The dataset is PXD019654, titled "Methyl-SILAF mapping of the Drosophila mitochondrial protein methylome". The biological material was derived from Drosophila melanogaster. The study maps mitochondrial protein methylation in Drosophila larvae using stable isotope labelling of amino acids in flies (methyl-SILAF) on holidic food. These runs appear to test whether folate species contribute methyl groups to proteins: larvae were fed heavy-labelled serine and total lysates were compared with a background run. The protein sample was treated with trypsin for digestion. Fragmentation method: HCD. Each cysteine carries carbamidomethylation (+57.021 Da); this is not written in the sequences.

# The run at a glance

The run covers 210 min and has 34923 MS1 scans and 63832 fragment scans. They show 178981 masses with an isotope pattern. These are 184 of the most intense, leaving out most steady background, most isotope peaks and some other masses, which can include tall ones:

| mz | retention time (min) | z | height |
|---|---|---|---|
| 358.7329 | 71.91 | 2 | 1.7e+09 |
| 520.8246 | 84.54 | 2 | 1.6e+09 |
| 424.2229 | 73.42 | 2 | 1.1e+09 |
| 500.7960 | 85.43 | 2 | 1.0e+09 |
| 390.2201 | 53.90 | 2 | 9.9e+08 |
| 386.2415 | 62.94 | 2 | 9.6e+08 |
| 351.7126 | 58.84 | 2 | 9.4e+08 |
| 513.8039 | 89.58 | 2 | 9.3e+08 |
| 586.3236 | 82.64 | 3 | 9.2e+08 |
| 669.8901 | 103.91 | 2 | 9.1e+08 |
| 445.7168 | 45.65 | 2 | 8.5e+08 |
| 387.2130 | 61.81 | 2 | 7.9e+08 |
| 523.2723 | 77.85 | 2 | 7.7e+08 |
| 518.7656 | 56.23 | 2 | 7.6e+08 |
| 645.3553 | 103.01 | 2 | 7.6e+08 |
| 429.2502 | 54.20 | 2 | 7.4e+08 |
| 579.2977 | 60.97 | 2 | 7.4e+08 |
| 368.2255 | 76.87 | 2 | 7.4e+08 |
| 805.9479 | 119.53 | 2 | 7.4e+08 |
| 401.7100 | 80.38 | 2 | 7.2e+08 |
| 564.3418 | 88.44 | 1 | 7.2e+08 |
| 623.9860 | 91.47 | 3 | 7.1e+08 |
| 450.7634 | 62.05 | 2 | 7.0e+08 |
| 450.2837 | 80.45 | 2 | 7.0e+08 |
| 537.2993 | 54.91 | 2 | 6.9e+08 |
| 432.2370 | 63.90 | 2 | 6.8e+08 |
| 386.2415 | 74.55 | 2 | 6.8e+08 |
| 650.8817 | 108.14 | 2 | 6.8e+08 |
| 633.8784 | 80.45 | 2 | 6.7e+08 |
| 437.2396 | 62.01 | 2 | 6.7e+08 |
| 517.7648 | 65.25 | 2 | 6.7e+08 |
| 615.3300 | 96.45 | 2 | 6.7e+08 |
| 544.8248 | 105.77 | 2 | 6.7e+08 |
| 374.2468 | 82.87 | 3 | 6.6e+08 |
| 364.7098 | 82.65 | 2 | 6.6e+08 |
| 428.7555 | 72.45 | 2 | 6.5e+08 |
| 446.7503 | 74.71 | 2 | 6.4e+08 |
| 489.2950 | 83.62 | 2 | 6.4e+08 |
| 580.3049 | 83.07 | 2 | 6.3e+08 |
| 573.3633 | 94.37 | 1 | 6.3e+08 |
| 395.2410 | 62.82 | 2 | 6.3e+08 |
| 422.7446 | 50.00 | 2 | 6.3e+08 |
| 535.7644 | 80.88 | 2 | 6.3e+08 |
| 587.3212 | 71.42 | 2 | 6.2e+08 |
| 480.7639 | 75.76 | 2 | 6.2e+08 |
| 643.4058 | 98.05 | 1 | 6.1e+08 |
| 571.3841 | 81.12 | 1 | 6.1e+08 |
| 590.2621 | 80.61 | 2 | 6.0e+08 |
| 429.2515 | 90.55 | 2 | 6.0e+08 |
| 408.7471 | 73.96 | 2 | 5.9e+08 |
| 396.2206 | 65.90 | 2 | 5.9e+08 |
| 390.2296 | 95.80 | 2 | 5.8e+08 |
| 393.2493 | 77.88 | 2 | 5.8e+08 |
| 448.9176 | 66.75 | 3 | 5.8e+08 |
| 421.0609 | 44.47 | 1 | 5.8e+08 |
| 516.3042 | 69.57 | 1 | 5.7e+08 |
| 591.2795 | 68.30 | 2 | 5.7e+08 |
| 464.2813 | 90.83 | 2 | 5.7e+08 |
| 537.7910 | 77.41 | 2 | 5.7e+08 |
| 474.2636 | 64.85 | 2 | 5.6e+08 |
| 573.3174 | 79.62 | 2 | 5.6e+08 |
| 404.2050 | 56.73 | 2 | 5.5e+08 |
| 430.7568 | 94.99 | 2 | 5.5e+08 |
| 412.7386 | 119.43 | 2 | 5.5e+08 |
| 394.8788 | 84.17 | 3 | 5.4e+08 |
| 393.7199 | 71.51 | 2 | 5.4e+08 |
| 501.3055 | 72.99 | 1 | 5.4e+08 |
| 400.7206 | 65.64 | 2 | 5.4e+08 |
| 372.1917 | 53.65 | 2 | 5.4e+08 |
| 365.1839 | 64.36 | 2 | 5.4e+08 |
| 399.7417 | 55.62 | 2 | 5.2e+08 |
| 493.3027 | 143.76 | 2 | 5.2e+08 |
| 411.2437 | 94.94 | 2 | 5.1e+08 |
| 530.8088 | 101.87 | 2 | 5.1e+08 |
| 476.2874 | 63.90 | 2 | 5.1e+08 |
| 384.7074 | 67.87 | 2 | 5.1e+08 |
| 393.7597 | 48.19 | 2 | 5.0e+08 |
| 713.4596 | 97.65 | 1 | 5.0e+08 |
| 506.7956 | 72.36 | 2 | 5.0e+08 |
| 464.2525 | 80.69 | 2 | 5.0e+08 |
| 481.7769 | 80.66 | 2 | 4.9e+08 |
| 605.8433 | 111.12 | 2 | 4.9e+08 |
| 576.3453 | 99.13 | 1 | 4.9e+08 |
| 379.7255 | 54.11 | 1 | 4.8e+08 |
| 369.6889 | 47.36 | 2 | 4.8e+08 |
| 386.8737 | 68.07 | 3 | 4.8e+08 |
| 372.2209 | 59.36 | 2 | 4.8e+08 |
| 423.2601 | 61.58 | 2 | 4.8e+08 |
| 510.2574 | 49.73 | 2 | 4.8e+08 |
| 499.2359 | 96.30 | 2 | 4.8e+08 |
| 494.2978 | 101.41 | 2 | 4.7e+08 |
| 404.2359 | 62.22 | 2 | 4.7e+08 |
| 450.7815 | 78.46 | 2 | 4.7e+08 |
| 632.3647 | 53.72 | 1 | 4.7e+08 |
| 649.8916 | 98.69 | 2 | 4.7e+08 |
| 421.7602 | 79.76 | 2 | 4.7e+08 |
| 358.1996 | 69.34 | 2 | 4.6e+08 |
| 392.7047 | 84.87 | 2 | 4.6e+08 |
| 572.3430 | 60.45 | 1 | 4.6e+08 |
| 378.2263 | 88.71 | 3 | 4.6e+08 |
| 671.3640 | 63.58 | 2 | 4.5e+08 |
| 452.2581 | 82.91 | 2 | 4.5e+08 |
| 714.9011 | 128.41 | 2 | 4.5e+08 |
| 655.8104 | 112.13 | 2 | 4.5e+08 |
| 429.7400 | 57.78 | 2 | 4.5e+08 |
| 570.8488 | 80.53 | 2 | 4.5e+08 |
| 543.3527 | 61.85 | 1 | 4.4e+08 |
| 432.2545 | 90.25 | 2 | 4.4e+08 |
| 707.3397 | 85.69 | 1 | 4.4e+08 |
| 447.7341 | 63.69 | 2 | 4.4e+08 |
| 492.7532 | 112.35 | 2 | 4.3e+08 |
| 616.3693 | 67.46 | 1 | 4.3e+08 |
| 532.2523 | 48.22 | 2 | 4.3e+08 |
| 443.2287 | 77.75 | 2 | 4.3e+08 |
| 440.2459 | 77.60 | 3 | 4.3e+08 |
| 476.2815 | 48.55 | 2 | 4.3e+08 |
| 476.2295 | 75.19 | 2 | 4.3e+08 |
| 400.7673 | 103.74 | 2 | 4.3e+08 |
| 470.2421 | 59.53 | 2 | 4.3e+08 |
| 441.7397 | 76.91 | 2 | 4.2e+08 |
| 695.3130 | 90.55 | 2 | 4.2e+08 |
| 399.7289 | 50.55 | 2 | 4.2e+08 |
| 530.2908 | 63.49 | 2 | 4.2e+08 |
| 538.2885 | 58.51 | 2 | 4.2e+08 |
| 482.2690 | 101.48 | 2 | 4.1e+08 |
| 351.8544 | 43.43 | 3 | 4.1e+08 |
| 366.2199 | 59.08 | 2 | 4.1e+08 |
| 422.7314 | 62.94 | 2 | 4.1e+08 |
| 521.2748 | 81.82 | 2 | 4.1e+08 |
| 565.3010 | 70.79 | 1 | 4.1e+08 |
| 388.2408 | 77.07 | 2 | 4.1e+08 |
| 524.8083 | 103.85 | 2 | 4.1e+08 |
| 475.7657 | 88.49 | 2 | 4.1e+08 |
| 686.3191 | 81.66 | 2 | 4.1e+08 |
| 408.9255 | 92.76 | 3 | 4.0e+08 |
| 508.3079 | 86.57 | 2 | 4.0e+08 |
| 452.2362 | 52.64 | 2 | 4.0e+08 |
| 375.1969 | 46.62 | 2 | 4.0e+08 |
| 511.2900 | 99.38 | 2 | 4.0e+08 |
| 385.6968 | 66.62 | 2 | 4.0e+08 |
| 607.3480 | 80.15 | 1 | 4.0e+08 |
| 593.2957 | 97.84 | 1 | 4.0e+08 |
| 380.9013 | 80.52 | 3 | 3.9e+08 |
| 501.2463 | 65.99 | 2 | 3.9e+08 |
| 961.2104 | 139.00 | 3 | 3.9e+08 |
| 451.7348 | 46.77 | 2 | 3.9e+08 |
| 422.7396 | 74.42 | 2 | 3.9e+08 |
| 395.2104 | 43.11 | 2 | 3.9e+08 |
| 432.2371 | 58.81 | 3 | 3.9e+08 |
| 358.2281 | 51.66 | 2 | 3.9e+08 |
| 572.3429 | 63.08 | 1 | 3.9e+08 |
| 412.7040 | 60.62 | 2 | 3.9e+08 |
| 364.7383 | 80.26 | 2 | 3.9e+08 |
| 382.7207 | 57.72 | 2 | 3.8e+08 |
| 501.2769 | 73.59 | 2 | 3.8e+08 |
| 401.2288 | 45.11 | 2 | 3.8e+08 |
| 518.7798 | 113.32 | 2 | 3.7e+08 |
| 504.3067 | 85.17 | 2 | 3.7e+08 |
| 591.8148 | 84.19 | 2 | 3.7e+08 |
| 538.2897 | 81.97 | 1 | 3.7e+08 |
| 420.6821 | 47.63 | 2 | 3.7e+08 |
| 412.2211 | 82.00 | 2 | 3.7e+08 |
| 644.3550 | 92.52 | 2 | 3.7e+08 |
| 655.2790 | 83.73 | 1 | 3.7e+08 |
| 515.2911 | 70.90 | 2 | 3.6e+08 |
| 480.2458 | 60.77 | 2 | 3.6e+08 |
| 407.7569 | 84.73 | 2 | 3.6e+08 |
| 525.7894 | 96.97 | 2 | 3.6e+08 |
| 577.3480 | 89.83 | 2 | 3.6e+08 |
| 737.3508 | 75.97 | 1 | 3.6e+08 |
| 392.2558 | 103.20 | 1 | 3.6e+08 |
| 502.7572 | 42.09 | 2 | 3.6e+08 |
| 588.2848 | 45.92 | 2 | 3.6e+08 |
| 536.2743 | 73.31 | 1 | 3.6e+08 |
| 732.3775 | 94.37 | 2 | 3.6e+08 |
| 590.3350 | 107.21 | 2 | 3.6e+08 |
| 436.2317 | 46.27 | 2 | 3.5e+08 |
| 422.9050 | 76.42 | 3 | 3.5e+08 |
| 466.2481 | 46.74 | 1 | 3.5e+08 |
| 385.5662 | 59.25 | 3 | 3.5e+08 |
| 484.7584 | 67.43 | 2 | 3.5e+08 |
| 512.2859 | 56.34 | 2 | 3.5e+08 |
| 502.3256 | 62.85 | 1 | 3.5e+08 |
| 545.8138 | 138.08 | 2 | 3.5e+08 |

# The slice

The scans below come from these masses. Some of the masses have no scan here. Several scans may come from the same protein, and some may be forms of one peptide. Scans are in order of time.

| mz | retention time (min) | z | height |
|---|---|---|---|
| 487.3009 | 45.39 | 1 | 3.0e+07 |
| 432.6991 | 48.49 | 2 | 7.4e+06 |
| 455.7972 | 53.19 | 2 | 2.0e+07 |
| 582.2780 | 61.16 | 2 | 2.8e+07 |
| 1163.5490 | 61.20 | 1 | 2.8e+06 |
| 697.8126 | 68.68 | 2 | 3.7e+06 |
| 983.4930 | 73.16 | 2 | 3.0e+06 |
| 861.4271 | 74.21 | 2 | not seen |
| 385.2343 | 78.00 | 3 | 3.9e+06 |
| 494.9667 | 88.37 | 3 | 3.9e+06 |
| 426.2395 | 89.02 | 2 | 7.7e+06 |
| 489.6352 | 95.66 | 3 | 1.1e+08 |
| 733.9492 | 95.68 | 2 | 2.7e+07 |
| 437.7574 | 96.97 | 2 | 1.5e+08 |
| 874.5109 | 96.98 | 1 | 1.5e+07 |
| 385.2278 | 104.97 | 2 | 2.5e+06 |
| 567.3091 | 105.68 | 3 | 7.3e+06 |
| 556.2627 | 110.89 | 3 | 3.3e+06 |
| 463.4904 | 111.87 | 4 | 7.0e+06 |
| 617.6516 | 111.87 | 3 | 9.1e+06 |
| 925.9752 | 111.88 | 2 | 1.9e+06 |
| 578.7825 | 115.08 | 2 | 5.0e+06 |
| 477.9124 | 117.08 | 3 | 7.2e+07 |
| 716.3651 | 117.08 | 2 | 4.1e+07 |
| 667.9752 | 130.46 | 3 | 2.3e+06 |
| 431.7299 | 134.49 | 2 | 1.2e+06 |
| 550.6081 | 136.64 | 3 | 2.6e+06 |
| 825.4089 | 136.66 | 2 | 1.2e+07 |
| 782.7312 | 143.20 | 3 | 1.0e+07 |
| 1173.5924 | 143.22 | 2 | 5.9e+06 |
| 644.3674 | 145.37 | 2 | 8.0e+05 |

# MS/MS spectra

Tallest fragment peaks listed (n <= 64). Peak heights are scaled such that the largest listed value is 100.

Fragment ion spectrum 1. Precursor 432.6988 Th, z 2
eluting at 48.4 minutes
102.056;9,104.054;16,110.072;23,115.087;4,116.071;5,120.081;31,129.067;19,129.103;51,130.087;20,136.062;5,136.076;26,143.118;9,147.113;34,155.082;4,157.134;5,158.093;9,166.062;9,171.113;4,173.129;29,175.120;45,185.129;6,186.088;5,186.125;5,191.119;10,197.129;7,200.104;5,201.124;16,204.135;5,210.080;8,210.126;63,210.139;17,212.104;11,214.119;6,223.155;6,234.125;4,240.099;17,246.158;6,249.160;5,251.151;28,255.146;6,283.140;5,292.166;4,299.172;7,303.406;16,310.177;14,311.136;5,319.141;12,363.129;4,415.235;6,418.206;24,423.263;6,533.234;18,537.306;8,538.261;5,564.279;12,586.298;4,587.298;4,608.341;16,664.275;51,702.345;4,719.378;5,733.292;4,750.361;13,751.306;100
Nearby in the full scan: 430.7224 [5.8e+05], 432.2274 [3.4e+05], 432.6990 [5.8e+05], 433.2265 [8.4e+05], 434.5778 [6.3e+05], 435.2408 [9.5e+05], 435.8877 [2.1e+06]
First choice: ISMDNER (0.98)
Labelled peaks:
175.120,y1
418.206,y3
533.234,y4
664.275,y5
751.306,y6
201.124,b2
158.093,y1-NH3
733.292,y6-H2O
173.129,a2
102.056,immonium E
104.054,immonium M

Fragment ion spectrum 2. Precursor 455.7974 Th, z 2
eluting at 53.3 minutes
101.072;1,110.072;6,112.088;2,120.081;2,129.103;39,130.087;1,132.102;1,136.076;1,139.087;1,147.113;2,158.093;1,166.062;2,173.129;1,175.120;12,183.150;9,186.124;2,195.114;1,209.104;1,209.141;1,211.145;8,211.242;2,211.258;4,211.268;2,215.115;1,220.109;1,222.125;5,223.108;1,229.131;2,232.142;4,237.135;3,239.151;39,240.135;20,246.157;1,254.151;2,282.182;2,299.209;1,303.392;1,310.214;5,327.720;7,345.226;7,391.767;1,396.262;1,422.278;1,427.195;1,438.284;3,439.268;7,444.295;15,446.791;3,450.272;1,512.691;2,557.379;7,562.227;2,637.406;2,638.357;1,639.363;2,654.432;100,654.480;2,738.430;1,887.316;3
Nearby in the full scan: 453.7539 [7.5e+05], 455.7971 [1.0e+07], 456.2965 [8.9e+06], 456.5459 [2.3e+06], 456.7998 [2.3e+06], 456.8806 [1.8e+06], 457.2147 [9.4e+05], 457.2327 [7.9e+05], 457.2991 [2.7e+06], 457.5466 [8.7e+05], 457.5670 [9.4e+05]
First choice: QKPIVIGR (0.99)
Labelled peaks:
175.120,y1
232.142,y2
345.226,y3
444.295,y4
557.379,y5
654.432,y6
327.720,y6^2+
391.767,y7^2+
158.093,y1-NH3
215.115,y2-NH3
637.406,y6-NH3
239.151,b2-H2O
240.135,b2-NH3
450.272,b4-NH3
101.072,a1
446.791,parent-H2O^2+
183.150,internal PI-CO
211.145,internal PI
310.214,internal PIV
112.088,immonium R-NH3

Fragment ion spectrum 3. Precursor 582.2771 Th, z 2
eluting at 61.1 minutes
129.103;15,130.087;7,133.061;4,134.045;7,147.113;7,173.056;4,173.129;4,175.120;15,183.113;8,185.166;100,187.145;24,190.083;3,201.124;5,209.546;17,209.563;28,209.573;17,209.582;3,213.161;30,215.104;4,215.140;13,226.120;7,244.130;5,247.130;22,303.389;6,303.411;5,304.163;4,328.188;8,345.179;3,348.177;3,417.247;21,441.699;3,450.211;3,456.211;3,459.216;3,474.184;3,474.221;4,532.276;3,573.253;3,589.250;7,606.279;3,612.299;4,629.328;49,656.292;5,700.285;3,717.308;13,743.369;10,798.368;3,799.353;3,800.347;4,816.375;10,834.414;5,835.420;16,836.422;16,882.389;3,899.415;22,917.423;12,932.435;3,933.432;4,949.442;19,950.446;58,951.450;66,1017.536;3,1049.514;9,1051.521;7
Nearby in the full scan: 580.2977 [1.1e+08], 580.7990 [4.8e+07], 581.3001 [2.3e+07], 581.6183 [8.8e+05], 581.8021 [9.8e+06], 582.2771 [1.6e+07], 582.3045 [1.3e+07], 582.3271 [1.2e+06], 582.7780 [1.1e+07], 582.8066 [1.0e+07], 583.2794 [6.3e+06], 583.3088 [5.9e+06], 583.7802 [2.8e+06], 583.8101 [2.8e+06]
First choice: DKTEDQVTID (0.99)
Labelled peaks:
134.045,y1
247.130,y2
348.177,y3
244.130,b2
345.179,b3
474.221,b4
589.250,b5
717.308,b6
816.375,b7
917.423,b8
459.216,b8^2+
226.120,b2-H2O
456.211,b4-H2O
700.285,b6-NH3
798.368,b7-H2O
799.353,b7-NH3
899.415,b8-H2O
450.211,b8-H2O^2+

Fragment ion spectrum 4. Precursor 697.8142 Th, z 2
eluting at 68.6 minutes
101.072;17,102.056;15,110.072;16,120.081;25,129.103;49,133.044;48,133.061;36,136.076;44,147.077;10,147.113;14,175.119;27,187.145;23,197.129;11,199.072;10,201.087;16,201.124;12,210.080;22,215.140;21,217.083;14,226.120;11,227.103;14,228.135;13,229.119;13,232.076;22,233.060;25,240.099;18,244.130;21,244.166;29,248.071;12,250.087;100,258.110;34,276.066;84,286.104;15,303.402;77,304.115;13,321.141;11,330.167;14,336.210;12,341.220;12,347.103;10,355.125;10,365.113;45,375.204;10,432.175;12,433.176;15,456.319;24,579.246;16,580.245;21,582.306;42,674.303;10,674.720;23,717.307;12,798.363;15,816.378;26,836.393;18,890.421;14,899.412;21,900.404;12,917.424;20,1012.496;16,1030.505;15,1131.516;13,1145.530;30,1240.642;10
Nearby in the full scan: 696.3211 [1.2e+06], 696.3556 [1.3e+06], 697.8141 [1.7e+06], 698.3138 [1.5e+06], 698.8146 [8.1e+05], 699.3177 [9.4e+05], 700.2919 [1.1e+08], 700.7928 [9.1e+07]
Compared with scan 3, the neutral mass is about 231.07 Da heavier. Recurring here: that scan's b2, b6, b7 and b8. Shifted by that mass: that scan's y1 to 365.113 (y3 here), y3 to 579.246 (y5 here).
First choice: DKTEDQVTIDCA (0.99)
Labelled peaks:
250.087,y2
365.113,y3
579.246,y5
244.130,b2
717.307,b6
816.378,b7
917.424,b8
1030.505,b9
1145.530,b10
232.076,y2-H2O
347.103,y3-H2O
226.120,b2-H2O
227.103,b2-NH3
798.363,b7-H2O
899.412,b8-H2O
900.404,b8-NH3
1012.496,b9-H2O
330.167,internal TID
101.072,immonium Q
102.056,immonium E
133.044,immonium C(cam)

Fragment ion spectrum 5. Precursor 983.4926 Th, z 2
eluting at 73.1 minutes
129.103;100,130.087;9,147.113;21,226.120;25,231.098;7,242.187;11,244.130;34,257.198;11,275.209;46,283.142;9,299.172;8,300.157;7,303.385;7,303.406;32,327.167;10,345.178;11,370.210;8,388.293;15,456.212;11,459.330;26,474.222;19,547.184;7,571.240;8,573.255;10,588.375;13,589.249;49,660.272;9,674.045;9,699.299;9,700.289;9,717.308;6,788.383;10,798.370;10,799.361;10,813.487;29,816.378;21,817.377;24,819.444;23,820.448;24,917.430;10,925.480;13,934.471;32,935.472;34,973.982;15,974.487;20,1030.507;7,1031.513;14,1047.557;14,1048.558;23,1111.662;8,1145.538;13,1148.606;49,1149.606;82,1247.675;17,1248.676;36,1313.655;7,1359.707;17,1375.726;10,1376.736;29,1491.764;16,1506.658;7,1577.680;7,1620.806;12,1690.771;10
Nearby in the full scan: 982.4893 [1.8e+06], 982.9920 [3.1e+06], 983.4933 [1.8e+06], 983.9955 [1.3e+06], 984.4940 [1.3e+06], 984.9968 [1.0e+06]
First choice: DKTEDQVTIDCAEAIKK with an M+2 precursor (0.99)
Labelled peaks:
147.113,y1
275.209,y2
388.293,y3
459.330,y4
588.375,y5
819.444,y7
934.471,y8
1047.557,y9
1148.606,y10
1247.675,y11
1375.726,y12
244.130,b2
345.178,b3
474.222,b4
589.249,b5
717.308,b6
816.378,b7
917.430,b8
1030.507,b9
1145.538,b10
129.103,y1-H2O
130.087,y1-NH3
257.198,y2-H2O
226.120,b2-H2O
327.167,b3-H2O
456.212,b4-H2O
571.240,b5-H2O
699.299,b6-H2O
798.370,b7-H2O
788.383,a7
973.982,parent-NH3^2+
231.098,internal TE
242.187,internal IK
817.377,b7 13C
820.448,y7 13C
935.472,y8 13C
974.487,parent-NH3^2+ 13C
1031.513,b9 13C
1048.558,y9 13C
1149.606,y10 13C
1248.676,y11 13C
1376.736,y12 13C

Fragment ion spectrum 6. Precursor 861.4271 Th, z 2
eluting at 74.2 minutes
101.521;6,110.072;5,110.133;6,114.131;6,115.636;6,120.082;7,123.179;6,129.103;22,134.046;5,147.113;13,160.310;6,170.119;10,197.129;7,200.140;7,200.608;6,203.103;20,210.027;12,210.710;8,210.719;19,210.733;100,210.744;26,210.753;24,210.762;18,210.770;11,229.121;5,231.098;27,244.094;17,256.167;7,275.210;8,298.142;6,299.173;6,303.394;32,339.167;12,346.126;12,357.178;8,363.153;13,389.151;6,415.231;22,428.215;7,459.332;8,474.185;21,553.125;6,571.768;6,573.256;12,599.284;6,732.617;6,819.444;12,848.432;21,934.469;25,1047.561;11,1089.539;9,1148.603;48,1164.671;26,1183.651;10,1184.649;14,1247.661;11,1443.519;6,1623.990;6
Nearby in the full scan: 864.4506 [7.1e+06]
First choice: TEDQVTIDCAEAIKK with an M+1 precursor (0.99)
Labelled peaks:
147.113,y1
275.210,y2
459.332,y4
819.444,y7
934.469,y8
1047.561,y9
1148.603,y10
1247.661,y11
231.098,b2
346.126,b3
474.185,b4
573.256,b5
129.103,y1-H2O
203.103,a2
389.151,internal IDC

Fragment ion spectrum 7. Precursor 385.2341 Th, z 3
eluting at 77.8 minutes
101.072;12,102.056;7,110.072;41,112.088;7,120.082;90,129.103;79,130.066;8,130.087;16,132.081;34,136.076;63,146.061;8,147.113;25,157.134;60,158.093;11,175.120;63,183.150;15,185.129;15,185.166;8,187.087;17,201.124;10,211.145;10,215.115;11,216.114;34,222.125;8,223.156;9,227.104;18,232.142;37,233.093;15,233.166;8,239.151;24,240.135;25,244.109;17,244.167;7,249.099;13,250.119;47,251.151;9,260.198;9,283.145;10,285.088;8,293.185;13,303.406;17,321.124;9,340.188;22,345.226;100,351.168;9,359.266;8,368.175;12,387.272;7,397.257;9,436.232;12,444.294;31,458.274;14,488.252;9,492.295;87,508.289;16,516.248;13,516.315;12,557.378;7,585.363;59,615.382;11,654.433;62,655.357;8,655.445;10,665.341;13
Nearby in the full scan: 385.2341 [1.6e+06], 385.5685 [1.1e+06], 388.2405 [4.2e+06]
Compared with scan 2, the neutral mass is about 243.10 Da heavier. The peaks in common include that scan's y1, y2, y3, y4, y5 and y6.
First choice: GWQKPIVIGR (0.99)
Labelled peaks:
175.120,y1
232.142,y2
345.226,y3
444.294,y4
557.378,y5
654.433,y6
244.109,b2
158.093,y1-NH3
215.115,y2-NH3
216.114,a2
101.072,immonium Q
112.088,immonium R-NH3

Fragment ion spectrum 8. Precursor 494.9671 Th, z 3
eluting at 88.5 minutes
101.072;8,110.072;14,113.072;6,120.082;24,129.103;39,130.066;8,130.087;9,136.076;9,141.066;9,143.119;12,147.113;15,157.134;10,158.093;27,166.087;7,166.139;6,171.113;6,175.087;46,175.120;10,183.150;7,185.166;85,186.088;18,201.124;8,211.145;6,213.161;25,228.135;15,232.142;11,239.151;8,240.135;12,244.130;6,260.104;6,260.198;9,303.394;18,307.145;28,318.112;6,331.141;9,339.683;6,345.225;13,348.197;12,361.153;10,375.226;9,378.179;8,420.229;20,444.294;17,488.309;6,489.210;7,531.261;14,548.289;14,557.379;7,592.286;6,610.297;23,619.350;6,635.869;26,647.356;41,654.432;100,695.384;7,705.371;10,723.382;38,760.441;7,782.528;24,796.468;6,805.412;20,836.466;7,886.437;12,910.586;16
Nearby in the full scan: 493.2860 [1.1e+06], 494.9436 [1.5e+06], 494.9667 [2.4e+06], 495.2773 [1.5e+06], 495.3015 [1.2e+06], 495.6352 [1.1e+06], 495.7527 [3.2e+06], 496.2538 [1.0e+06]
Compared with scan 7, the neutral mass is about 329.20 Da heavier. Shared peaks include that scan's y1, y2, y3, y4, y5 and y6.
First choice: LVTGW[+15.9949]QKPIVIGR (0.70); alternatively none of these (0.30)
Labelled peaks:
175.120,y1
232.142,y2
345.225,y3
444.294,y4
557.379,y5
654.432,y6
782.528,y7
910.586,y8
635.869,y11^2+
213.161,b2
158.093,y1-NH3
185.166,a2
361.153,internal TGW[+15.9949]
489.210,internal TGW[+15.9949]Q
101.072,immonium Q

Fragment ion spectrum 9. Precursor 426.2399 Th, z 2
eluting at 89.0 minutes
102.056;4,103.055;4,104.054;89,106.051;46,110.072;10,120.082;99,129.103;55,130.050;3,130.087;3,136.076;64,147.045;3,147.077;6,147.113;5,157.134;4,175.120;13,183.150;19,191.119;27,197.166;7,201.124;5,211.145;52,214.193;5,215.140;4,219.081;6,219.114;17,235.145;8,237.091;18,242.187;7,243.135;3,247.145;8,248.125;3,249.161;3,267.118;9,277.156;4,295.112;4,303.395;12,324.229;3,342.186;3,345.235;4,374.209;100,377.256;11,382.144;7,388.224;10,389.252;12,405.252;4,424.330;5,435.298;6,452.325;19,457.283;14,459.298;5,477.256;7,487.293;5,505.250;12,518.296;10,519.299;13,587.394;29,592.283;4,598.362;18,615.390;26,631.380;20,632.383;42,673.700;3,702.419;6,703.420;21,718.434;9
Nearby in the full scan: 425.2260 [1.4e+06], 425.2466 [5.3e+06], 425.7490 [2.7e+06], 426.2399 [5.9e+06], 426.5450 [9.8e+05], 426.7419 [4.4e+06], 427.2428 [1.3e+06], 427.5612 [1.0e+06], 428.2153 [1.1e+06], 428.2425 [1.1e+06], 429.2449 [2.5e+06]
First choice: KLPLYMS (0.95)
Labelled peaks:
106.051,y1
237.091,y2
242.187,b2
452.325,b4
615.390,b5
219.081,y2-H2O
382.144,y3-H2O
592.283,y5-H2O
435.298,b4-NH3
598.362,b5-NH3
214.193,a2
424.330,a4
587.394,a5
324.229,internal LPL
374.209,internal PLY
487.293,internal LPLY
505.250,internal PLYM
104.054,immonium M
136.076,immonium Y

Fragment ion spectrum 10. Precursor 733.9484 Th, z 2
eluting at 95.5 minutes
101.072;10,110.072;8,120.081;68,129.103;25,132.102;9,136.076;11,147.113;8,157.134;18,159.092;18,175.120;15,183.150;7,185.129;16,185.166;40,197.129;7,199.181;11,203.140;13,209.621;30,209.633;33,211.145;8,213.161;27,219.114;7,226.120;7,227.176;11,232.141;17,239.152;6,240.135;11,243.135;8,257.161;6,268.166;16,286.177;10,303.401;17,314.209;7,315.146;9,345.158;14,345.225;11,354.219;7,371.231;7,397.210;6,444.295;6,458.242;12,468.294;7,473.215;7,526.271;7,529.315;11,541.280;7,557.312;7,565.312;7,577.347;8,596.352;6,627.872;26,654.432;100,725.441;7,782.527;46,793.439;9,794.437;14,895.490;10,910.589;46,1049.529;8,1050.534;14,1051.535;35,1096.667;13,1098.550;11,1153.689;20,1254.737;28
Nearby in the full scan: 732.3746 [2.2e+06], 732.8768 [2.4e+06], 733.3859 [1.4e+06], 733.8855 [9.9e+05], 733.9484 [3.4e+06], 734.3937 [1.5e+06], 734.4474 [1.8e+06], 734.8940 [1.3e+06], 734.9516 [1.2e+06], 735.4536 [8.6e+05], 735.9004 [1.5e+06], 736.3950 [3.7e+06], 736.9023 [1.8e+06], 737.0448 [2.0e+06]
Compared with scan 7, this peptide measures about 313.20 Da heavier. The peaks in common include scan 7's y1, y2, y3, y4 and y6. Shifted by that mass: scan 7's b2 to 557.312 (b5 here).
First choice: LVTGWQKPIVIGR (0.99)
Labelled peaks:
175.120,y1
232.141,y2
345.225,y3
444.295,y4
654.432,y6
782.527,y7
910.589,y8
1096.667,y9
1153.689,y10
577.347,y10^2+
1254.737,y11
627.872,y11^2+
213.161,b2
314.209,b3
371.231,b4
557.312,b5
185.166,a2
529.315,a5
725.441,parent-NH3^2+
183.150,internal PI-CO
211.145,internal PI
257.161,internal QK
315.146,internal WQ
345.158,internal TGW
473.215,internal TGWQ
101.072,immonium Q
159.092,immonium W

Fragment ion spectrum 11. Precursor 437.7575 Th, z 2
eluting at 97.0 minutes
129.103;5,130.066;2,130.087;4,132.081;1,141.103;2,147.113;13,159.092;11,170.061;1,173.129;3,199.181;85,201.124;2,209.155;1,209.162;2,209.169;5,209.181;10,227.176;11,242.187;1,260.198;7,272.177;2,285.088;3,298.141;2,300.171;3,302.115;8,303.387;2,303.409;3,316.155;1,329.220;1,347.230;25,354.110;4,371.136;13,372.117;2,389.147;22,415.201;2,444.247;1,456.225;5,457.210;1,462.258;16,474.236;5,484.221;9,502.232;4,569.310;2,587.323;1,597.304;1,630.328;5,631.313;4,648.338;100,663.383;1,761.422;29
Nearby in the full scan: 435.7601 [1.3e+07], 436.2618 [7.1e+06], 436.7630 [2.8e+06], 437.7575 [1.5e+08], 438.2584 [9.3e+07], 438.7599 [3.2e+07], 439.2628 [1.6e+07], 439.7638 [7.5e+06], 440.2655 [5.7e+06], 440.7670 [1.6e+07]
First choice: IIWDSIK (0.99)
Labelled peaks:
147.113,y1
260.198,y2
347.230,y3
462.258,y4
648.338,y5
761.422,y6
227.176,b2
129.103,y1-H2O
130.087,y1-NH3
242.187,y2-H2O
329.220,y3-H2O
444.247,y4-H2O
630.328,y5-H2O
631.313,y5-NH3
597.304,b5-H2O
199.181,a2
173.129,internal SI-CO
201.124,internal SI
272.177,internal IW-CO
300.171,internal IW
302.115,internal WD
371.136,internal WDS-H2O
389.147,internal WDS
415.201,internal IWD
502.232,internal IWDS
159.092,immonium W

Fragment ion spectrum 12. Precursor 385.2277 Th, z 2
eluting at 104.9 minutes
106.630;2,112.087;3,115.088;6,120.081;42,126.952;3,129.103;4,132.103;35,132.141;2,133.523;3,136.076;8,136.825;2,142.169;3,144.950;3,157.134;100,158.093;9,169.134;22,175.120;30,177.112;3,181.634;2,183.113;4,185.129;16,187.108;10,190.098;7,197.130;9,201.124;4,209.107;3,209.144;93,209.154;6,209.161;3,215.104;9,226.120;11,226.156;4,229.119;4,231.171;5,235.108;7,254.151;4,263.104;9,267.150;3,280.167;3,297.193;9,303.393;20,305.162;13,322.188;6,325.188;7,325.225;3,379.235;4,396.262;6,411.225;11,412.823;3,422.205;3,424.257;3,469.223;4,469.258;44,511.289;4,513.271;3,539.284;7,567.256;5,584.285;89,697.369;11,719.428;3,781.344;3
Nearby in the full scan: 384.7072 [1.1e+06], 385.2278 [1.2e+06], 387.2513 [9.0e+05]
First choice: AGPVVDVL (0.75); alternatively none of these (0.25)
Labelled peaks:
132.103,y1
231.171,y2
226.120,b3
325.188,b4
424.257,b5
539.284,b6
297.193,a4
396.262,a5
511.289,a6

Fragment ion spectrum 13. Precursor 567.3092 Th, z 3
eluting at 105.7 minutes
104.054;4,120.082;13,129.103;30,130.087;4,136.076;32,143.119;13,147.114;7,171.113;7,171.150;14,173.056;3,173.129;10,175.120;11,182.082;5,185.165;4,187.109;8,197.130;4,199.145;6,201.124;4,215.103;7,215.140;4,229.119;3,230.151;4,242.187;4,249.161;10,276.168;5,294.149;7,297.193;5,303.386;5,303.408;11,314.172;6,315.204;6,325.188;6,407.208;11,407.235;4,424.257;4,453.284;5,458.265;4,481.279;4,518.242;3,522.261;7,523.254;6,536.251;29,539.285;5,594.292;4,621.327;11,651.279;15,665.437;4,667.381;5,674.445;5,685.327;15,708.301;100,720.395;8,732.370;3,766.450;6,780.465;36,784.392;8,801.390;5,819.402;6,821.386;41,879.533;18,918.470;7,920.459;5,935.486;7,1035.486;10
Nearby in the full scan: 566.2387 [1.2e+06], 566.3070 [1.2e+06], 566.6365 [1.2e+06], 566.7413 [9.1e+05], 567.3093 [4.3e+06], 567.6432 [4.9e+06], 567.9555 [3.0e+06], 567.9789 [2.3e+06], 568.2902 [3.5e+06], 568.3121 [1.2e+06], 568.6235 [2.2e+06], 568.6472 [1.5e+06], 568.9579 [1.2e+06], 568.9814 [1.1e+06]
First choice: IKAGPVVDVLGDEMTR (0.99)
Labelled peaks:
175.120,y1
276.168,y2
407.208,y3
536.251,y4
651.279,y5
708.301,y6
821.386,y7
920.459,y8
1035.486,y9
518.242,y9^2+
242.187,b2
665.437,b7
780.465,b8
879.533,b9
143.119,internal LG-CO
171.113,internal LG
171.150,internal VV-CO
173.056,internal GD
187.109,internal VD-CO
197.130,internal PV
199.145,internal VV
215.103,internal VD
314.172,internal VVD
325.188,internal AGPV
104.054,immonium M

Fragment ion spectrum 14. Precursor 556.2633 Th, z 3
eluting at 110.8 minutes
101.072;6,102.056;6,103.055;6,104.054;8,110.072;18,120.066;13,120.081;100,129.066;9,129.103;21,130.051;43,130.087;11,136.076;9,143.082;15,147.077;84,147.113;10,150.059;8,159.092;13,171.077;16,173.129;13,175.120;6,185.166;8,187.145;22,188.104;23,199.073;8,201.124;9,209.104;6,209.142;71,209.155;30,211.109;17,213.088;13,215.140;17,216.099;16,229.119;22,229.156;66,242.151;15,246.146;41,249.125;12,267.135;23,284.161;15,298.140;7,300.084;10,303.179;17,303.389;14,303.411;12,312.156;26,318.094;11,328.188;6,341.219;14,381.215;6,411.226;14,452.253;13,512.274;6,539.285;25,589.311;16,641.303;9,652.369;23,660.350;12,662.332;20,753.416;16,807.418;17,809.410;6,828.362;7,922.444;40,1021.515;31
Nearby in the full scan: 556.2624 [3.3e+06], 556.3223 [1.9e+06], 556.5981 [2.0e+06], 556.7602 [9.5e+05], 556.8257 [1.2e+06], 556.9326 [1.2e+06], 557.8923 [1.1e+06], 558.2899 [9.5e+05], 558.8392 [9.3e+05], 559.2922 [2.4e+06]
First choice: NTDDSIVDFAHASFK (0.99)
Labelled peaks:
147.113,y1
381.215,y3
452.253,y4
589.311,y5
660.350,y6
807.418,y7
922.444,y8
1021.515,y9
216.099,b2
129.103,y1-H2O
130.087,y1-NH3
199.073,b2-NH3
188.104,a2
300.084,internal DDS-H2O
318.094,internal DDS
328.188,internal IVD
110.072,immonium H
120.081,immonium F

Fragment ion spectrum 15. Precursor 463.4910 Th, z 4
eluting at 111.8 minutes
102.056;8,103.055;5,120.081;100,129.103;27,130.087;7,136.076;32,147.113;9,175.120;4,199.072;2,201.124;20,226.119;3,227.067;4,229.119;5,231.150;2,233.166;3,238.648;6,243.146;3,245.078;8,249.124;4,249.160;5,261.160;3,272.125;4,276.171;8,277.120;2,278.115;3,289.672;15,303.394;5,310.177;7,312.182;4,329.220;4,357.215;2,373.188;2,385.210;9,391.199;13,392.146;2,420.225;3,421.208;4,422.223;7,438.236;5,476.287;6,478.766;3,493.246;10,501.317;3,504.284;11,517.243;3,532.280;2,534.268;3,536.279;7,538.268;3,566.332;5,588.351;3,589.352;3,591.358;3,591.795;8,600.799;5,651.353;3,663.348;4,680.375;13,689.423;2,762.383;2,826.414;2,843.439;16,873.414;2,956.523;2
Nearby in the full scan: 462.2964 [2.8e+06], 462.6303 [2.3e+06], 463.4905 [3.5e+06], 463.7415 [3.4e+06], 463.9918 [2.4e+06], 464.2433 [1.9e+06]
First choice: FKDIFEDLYNKQYK (0.99)
Labelled peaks:
147.113,y1
310.177,y2
438.236,y3
566.332,y4
680.375,y5
843.439,y6
422.223,y6^2+
956.523,y7
478.766,y7^2+
536.279,y8^2+
600.799,y9^2+
276.171,b2
391.199,b3
504.284,b4
651.353,b5
129.103,y1-H2O
130.087,y1-NH3
420.225,y3-H2O
421.208,y3-NH3
663.348,y5-NH3
826.414,y6-NH3
591.795,y9-H2O^2+
373.188,b3-H2O
762.383,b6-H2O
476.287,a4
201.124,internal DI-CO
227.067,internal ED-H2O
229.119,internal DI
233.166,internal IF-CO
243.146,internal NK
245.078,internal ED
249.124,internal FE-CO
261.160,internal IF
277.120,internal FE
278.115,internal YN
357.215,internal KDI
392.146,internal FED
534.268,internal YNKQ
102.056,immonium E
120.081,immonium F
136.076,immonium Y

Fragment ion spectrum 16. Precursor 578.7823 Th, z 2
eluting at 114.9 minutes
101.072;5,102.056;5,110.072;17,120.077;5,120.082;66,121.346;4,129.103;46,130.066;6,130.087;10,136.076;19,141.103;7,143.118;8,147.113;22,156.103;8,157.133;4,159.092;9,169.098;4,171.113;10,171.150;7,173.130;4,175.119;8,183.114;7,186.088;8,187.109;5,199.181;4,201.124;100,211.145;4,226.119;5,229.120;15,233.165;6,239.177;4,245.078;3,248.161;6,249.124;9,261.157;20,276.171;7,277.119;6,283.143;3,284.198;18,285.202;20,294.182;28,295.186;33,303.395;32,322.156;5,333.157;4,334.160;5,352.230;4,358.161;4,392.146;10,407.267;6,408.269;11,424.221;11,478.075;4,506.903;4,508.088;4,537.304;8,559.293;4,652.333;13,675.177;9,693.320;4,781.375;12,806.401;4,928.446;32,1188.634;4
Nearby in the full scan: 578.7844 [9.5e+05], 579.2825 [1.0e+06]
First choice: DIFEDLYNK (0.99)
Labelled peaks:
147.113,y1
261.157,y2
424.221,y3
537.304,y4
652.333,y5
781.375,y6
928.446,y7
229.120,b2
129.103,y1-H2O
130.087,y1-NH3
201.124,a2
245.078,internal ED
249.124,internal FE-CO
277.119,internal FE
358.161,internal EDL
392.146,internal FED
102.056,immonium E
120.082,immonium F
136.076,immonium Y

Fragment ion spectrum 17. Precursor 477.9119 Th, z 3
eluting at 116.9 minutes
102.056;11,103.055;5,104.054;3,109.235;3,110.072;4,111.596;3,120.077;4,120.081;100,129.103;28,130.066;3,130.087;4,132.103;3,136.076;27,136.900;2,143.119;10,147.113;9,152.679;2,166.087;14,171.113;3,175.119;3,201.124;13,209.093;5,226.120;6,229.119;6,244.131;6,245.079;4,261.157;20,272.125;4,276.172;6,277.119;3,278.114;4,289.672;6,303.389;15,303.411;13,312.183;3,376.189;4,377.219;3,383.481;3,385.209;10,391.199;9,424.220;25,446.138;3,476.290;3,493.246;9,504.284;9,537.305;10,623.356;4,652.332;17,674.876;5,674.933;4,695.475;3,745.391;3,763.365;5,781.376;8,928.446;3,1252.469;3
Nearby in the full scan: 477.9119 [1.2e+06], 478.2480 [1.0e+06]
Against scan 16, this peptide measures about 275.16 Da heavier. Recurring here: that scan's y1, y2, y3, y4, y5, y6 and y7. Shifted by that mass: scan 16's b2 to 504.284 (b4 here).
First choice: FKDIFEDLYNK (0.99)
Labelled peaks:
147.113,y1
261.157,y2
424.220,y3
537.305,y4
652.332,y5
781.376,y6
928.446,y7
276.172,b2
391.199,b3
504.284,b4
129.103,y1-H2O
130.087,y1-NH3
244.131,y2-NH3
763.365,b6-NH3
476.290,a4
201.124,internal DI-CO
229.119,internal DI
245.079,internal ED
277.119,internal FE
278.114,internal YN
376.189,internal DIF
102.056,immonium E
120.081,immonium F
136.076,immonium Y

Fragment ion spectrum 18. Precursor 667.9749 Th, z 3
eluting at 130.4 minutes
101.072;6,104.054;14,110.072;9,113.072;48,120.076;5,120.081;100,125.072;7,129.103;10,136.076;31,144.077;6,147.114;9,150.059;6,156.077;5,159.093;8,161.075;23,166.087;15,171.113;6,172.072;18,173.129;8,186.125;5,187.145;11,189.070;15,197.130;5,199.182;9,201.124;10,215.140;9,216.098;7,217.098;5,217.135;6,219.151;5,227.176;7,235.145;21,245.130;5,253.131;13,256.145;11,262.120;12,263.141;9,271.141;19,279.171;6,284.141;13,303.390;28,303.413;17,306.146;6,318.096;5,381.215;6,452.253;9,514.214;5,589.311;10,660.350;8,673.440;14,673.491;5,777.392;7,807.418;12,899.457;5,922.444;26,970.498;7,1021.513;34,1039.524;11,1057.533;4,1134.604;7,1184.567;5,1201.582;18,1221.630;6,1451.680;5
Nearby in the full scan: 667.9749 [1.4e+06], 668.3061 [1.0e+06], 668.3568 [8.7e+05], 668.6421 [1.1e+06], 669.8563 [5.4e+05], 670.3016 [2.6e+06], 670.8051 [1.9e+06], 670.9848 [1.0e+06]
Against scan 14, the neutral mass is about 335.13 Da heavier. Recurring here: scan 14's y1, y3, y4, y5, y6, y7, y8 and y9.
First choice: GMFNTDDSIVDFAHASFK (0.99)
Labelled peaks:
147.114,y1
381.215,y3
452.253,y4
589.311,y5
660.350,y6
807.418,y7
922.444,y8
1021.513,y9
1134.604,y10
1221.630,y11
1451.680,y13
189.070,b2
129.103,y1-H2O
161.075,a2
306.146,internal ASF
318.096,internal DDS
104.054,immonium M
110.072,immonium H
120.081,immonium F

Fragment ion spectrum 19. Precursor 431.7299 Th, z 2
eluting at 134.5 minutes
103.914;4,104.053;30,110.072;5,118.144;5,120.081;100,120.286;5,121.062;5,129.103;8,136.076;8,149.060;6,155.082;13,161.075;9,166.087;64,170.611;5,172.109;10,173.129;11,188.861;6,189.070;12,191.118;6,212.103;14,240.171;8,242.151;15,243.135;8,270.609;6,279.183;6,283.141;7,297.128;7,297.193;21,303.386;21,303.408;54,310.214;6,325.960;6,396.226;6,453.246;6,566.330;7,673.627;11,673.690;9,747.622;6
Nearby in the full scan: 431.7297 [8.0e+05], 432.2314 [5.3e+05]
First choice: GPGIALGMF (0.98)
Labelled peaks:
166.087,y1
297.128,y2
155.082,b2
212.103,b3
396.226,b5
566.330,b7
161.075,internal GM-CO
189.070,internal GM
242.151,internal GIA
104.053,immonium M
120.081,immonium F

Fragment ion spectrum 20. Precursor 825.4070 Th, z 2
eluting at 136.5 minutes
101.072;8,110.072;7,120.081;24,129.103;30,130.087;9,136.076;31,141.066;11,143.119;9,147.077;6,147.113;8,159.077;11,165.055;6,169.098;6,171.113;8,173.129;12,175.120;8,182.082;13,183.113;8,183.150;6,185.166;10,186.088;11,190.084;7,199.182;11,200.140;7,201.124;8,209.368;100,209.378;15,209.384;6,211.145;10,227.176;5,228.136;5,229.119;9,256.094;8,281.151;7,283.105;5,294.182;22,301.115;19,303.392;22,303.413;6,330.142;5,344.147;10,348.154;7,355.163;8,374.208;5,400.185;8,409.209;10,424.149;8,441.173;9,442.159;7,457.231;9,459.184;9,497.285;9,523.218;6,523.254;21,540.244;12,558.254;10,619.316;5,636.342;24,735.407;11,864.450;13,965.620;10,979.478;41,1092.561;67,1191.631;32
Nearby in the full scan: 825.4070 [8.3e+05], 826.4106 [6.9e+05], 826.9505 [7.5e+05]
First choice: GTDGQVIDEVINDFK (0.99)
Labelled peaks:
147.113,y1
294.182,y2
409.209,y3
523.254,y4
636.342,y5
735.407,y6
864.450,y7
979.478,y8
1092.561,y9
1191.631,y10
159.077,b2
459.184,b5
558.254,b6
129.103,y1-H2O
130.087,y1-NH3
619.316,y5-NH3
141.066,b2-H2O
256.094,b3-H2O
441.173,b5-H2O
442.159,b5-NH3
540.244,b6-H2O
186.088,internal GQ
200.140,internal QV-CO
201.124,internal ID-CO
228.136,internal QV
229.119,internal ID
301.115,internal DGQ
344.147,internal DEV
400.185,internal DGQV
457.231,internal VIDE
101.072,immonium Q
120.081,immonium F

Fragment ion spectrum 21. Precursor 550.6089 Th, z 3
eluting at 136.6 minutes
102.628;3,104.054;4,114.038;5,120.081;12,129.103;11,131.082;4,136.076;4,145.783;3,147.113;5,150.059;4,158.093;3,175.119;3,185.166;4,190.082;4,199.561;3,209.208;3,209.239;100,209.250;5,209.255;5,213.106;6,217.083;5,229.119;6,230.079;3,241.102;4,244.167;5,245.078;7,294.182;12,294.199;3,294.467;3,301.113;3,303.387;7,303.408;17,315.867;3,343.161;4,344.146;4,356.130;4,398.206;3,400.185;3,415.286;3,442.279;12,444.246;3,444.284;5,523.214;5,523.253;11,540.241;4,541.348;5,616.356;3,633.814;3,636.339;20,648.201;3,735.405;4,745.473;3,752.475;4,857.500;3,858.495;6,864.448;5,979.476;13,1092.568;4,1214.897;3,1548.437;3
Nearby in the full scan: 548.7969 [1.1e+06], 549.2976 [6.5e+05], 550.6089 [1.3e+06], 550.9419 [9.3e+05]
The same neutral mass as scan 20, in a different charge state and at about the same time. The peaks in common include that scan's y1, y2, y4, y5, y6, y7, y8 and y9.
First choice: GTDGQVIDEVINDFK (0.99)
Labelled peaks:
147.113,y1
294.182,y2
523.253,y4
636.339,y5
735.405,y6
864.448,y7
979.476,y8
1092.568,y9
129.103,y1-H2O
540.241,b6-H2O
131.082,a2
301.113,internal DGQ
343.161,internal IND
344.146,internal DEV
400.185,internal DGQV
120.081,immonium F

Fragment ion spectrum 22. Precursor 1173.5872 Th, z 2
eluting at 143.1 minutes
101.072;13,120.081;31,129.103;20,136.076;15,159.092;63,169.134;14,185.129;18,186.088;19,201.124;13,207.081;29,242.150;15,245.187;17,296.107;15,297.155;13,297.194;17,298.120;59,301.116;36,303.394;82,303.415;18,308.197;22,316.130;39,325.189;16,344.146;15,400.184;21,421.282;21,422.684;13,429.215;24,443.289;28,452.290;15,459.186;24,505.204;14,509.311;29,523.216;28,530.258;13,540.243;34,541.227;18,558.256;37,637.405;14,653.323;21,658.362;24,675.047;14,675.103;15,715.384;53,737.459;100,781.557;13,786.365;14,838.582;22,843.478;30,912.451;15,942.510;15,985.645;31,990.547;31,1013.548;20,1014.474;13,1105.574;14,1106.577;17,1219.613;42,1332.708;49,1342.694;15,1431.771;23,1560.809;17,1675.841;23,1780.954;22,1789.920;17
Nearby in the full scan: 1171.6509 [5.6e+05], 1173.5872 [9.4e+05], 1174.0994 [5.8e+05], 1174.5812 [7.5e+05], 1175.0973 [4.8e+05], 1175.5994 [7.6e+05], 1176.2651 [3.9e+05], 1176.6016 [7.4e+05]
Against scan 21, this peptide measures about 696.35 Da heavier. Shifted by that mass: that scan's y1 to 843.478 (y9 here), y2 to 990.547 (y10 here), y4 to 1219.613 (y12 here), y5 to 1332.708 (y13 here), y6 to 1431.771 (y14 here).
First choice: GTDGQVIDEVINDFKGPGIALGM (0.99)
Labelled peaks:
207.081,y2
658.362,y7
715.384,y8
843.478,y9
990.547,y10
1105.574,y11
1219.613,y12
1332.708,y13
1431.771,y14
1560.809,y15
1675.841,y16
459.186,b5
558.256,b6
786.365,b8
1014.474,b10
540.243,b6-H2O
541.227,b6-NH3
653.323,b7-H2O
530.258,a6
242.150,internal GIA
301.116,internal DGQ
325.189,internal GPGI
344.146,internal DEV
400.184,internal DGQV
452.290,internal PGIAL
509.311,internal PGIALG
101.072,immonium Q
120.081,immonium F
1106.577,y11 13C

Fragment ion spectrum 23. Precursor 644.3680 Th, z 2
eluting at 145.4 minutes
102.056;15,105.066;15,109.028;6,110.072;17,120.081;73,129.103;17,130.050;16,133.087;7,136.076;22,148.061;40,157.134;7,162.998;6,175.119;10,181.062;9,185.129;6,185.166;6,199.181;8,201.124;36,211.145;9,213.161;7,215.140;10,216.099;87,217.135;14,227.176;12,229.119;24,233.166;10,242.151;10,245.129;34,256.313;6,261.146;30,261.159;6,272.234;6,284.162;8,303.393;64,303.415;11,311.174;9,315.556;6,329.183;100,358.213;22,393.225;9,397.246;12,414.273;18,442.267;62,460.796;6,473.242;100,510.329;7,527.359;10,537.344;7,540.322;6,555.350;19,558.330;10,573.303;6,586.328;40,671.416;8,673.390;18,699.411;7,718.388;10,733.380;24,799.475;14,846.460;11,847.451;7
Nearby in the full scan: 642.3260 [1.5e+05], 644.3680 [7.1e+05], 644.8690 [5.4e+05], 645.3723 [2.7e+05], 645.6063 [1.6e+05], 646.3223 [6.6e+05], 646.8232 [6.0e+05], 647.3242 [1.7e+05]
First choice: SQLILPFLDIE (0.99)
Labelled peaks:
148.061,y1
261.146,y2
733.380,y6
846.460,y7
216.099,b2
329.183,b3
442.267,b4
555.350,b5
799.475,b7
130.050,y1-H2O
311.174,b3-H2O
537.344,b5-H2O
414.273,a4
527.359,a5
199.181,internal LI-CO
201.124,internal LD-CO
211.145,internal LP
217.135,internal PF-CO
227.176,internal LI
229.119,internal LD
233.166,internal FL-CO
242.151,internal QL
245.129,internal PF
261.159,internal FL
358.213,internal LPF
473.242,internal PFLD
586.328,internal PFLDI
102.056,immonium E
120.081,immonium F

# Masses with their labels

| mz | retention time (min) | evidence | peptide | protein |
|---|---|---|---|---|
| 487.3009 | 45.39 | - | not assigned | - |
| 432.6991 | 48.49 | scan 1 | ISMDNER | Idh |
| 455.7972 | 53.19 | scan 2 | QKPIVIGR | Idh |
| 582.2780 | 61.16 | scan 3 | DKTEDQVTID | Idh |
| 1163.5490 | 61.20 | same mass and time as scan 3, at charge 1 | DKTEDQVTID | Idh |
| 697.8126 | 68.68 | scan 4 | DKTEDQVTIDCA | Idh |
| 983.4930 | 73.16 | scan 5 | DKTEDQVTIDCAEAIKK with an M+2 precursor | Idh |
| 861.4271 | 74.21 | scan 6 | TEDQVTIDCAEAIKK with an M+1 precursor | Idh |
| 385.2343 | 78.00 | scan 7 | GWQKPIVIGR | Idh |
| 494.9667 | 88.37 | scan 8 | LVTGW[+15.9949]QKPIVIGR (uncertain) | Idh, if the peptide is right |
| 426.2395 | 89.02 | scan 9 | KLPLYMS | Idh |
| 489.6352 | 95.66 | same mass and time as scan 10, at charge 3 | LVTGWQKPIVIGR | Idh |
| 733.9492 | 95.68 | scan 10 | LVTGWQKPIVIGR | Idh |
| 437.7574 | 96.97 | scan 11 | IIWDSIK | Idh |
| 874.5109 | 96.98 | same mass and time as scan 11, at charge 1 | IIWDSIK | Idh |
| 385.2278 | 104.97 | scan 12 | AGPVVDVL (uncertain) | Idh, if the peptide is right |
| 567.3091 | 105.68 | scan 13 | IKAGPVVDVLGDEMTR | Idh |
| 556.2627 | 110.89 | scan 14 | NTDDSIVDFAHASFK | Idh |
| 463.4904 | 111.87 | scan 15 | FKDIFEDLYNKQYK | Idh |
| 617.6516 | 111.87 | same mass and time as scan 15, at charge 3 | FKDIFEDLYNKQYK | Idh |
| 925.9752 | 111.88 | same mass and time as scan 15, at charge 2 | FKDIFEDLYNKQYK | Idh |
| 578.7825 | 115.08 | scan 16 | DIFEDLYNK | Idh |
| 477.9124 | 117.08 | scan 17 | FKDIFEDLYNK | Idh |
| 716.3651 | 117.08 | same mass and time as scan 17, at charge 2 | FKDIFEDLYNK | Idh |
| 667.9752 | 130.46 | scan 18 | GMFNTDDSIVDFAHASFK | Idh |
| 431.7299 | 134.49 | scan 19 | GPGIALGMF | Idh |
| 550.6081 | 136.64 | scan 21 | GTDGQVIDEVINDFK | Idh |
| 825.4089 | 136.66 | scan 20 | GTDGQVIDEVINDFK | Idh |
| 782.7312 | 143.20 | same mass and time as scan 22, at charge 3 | GTDGQVIDEVINDFKGPGIALGM | Idh |
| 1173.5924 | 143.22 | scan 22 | GTDGQVIDEVINDFKGPGIALGM | Idh |
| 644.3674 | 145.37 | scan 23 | SQLILPFLDIE | Idh |

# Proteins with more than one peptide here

- Scans 1, 2, 3, 4, 5, 6, 7, 9, 10, 11, 13, 14, 15, 16, 17, 18, 19, 20, 21, 22 and 23: 20 peptides of Isocitrate dehydrogenase [NADP] (Idh, B7Z0E0). These scans cover residues 41-47, 68-101, 113-129, 183-195, 221-259, 265-271 and 284-297 of its 479 residues. Scans 8 and 12 may belong here too.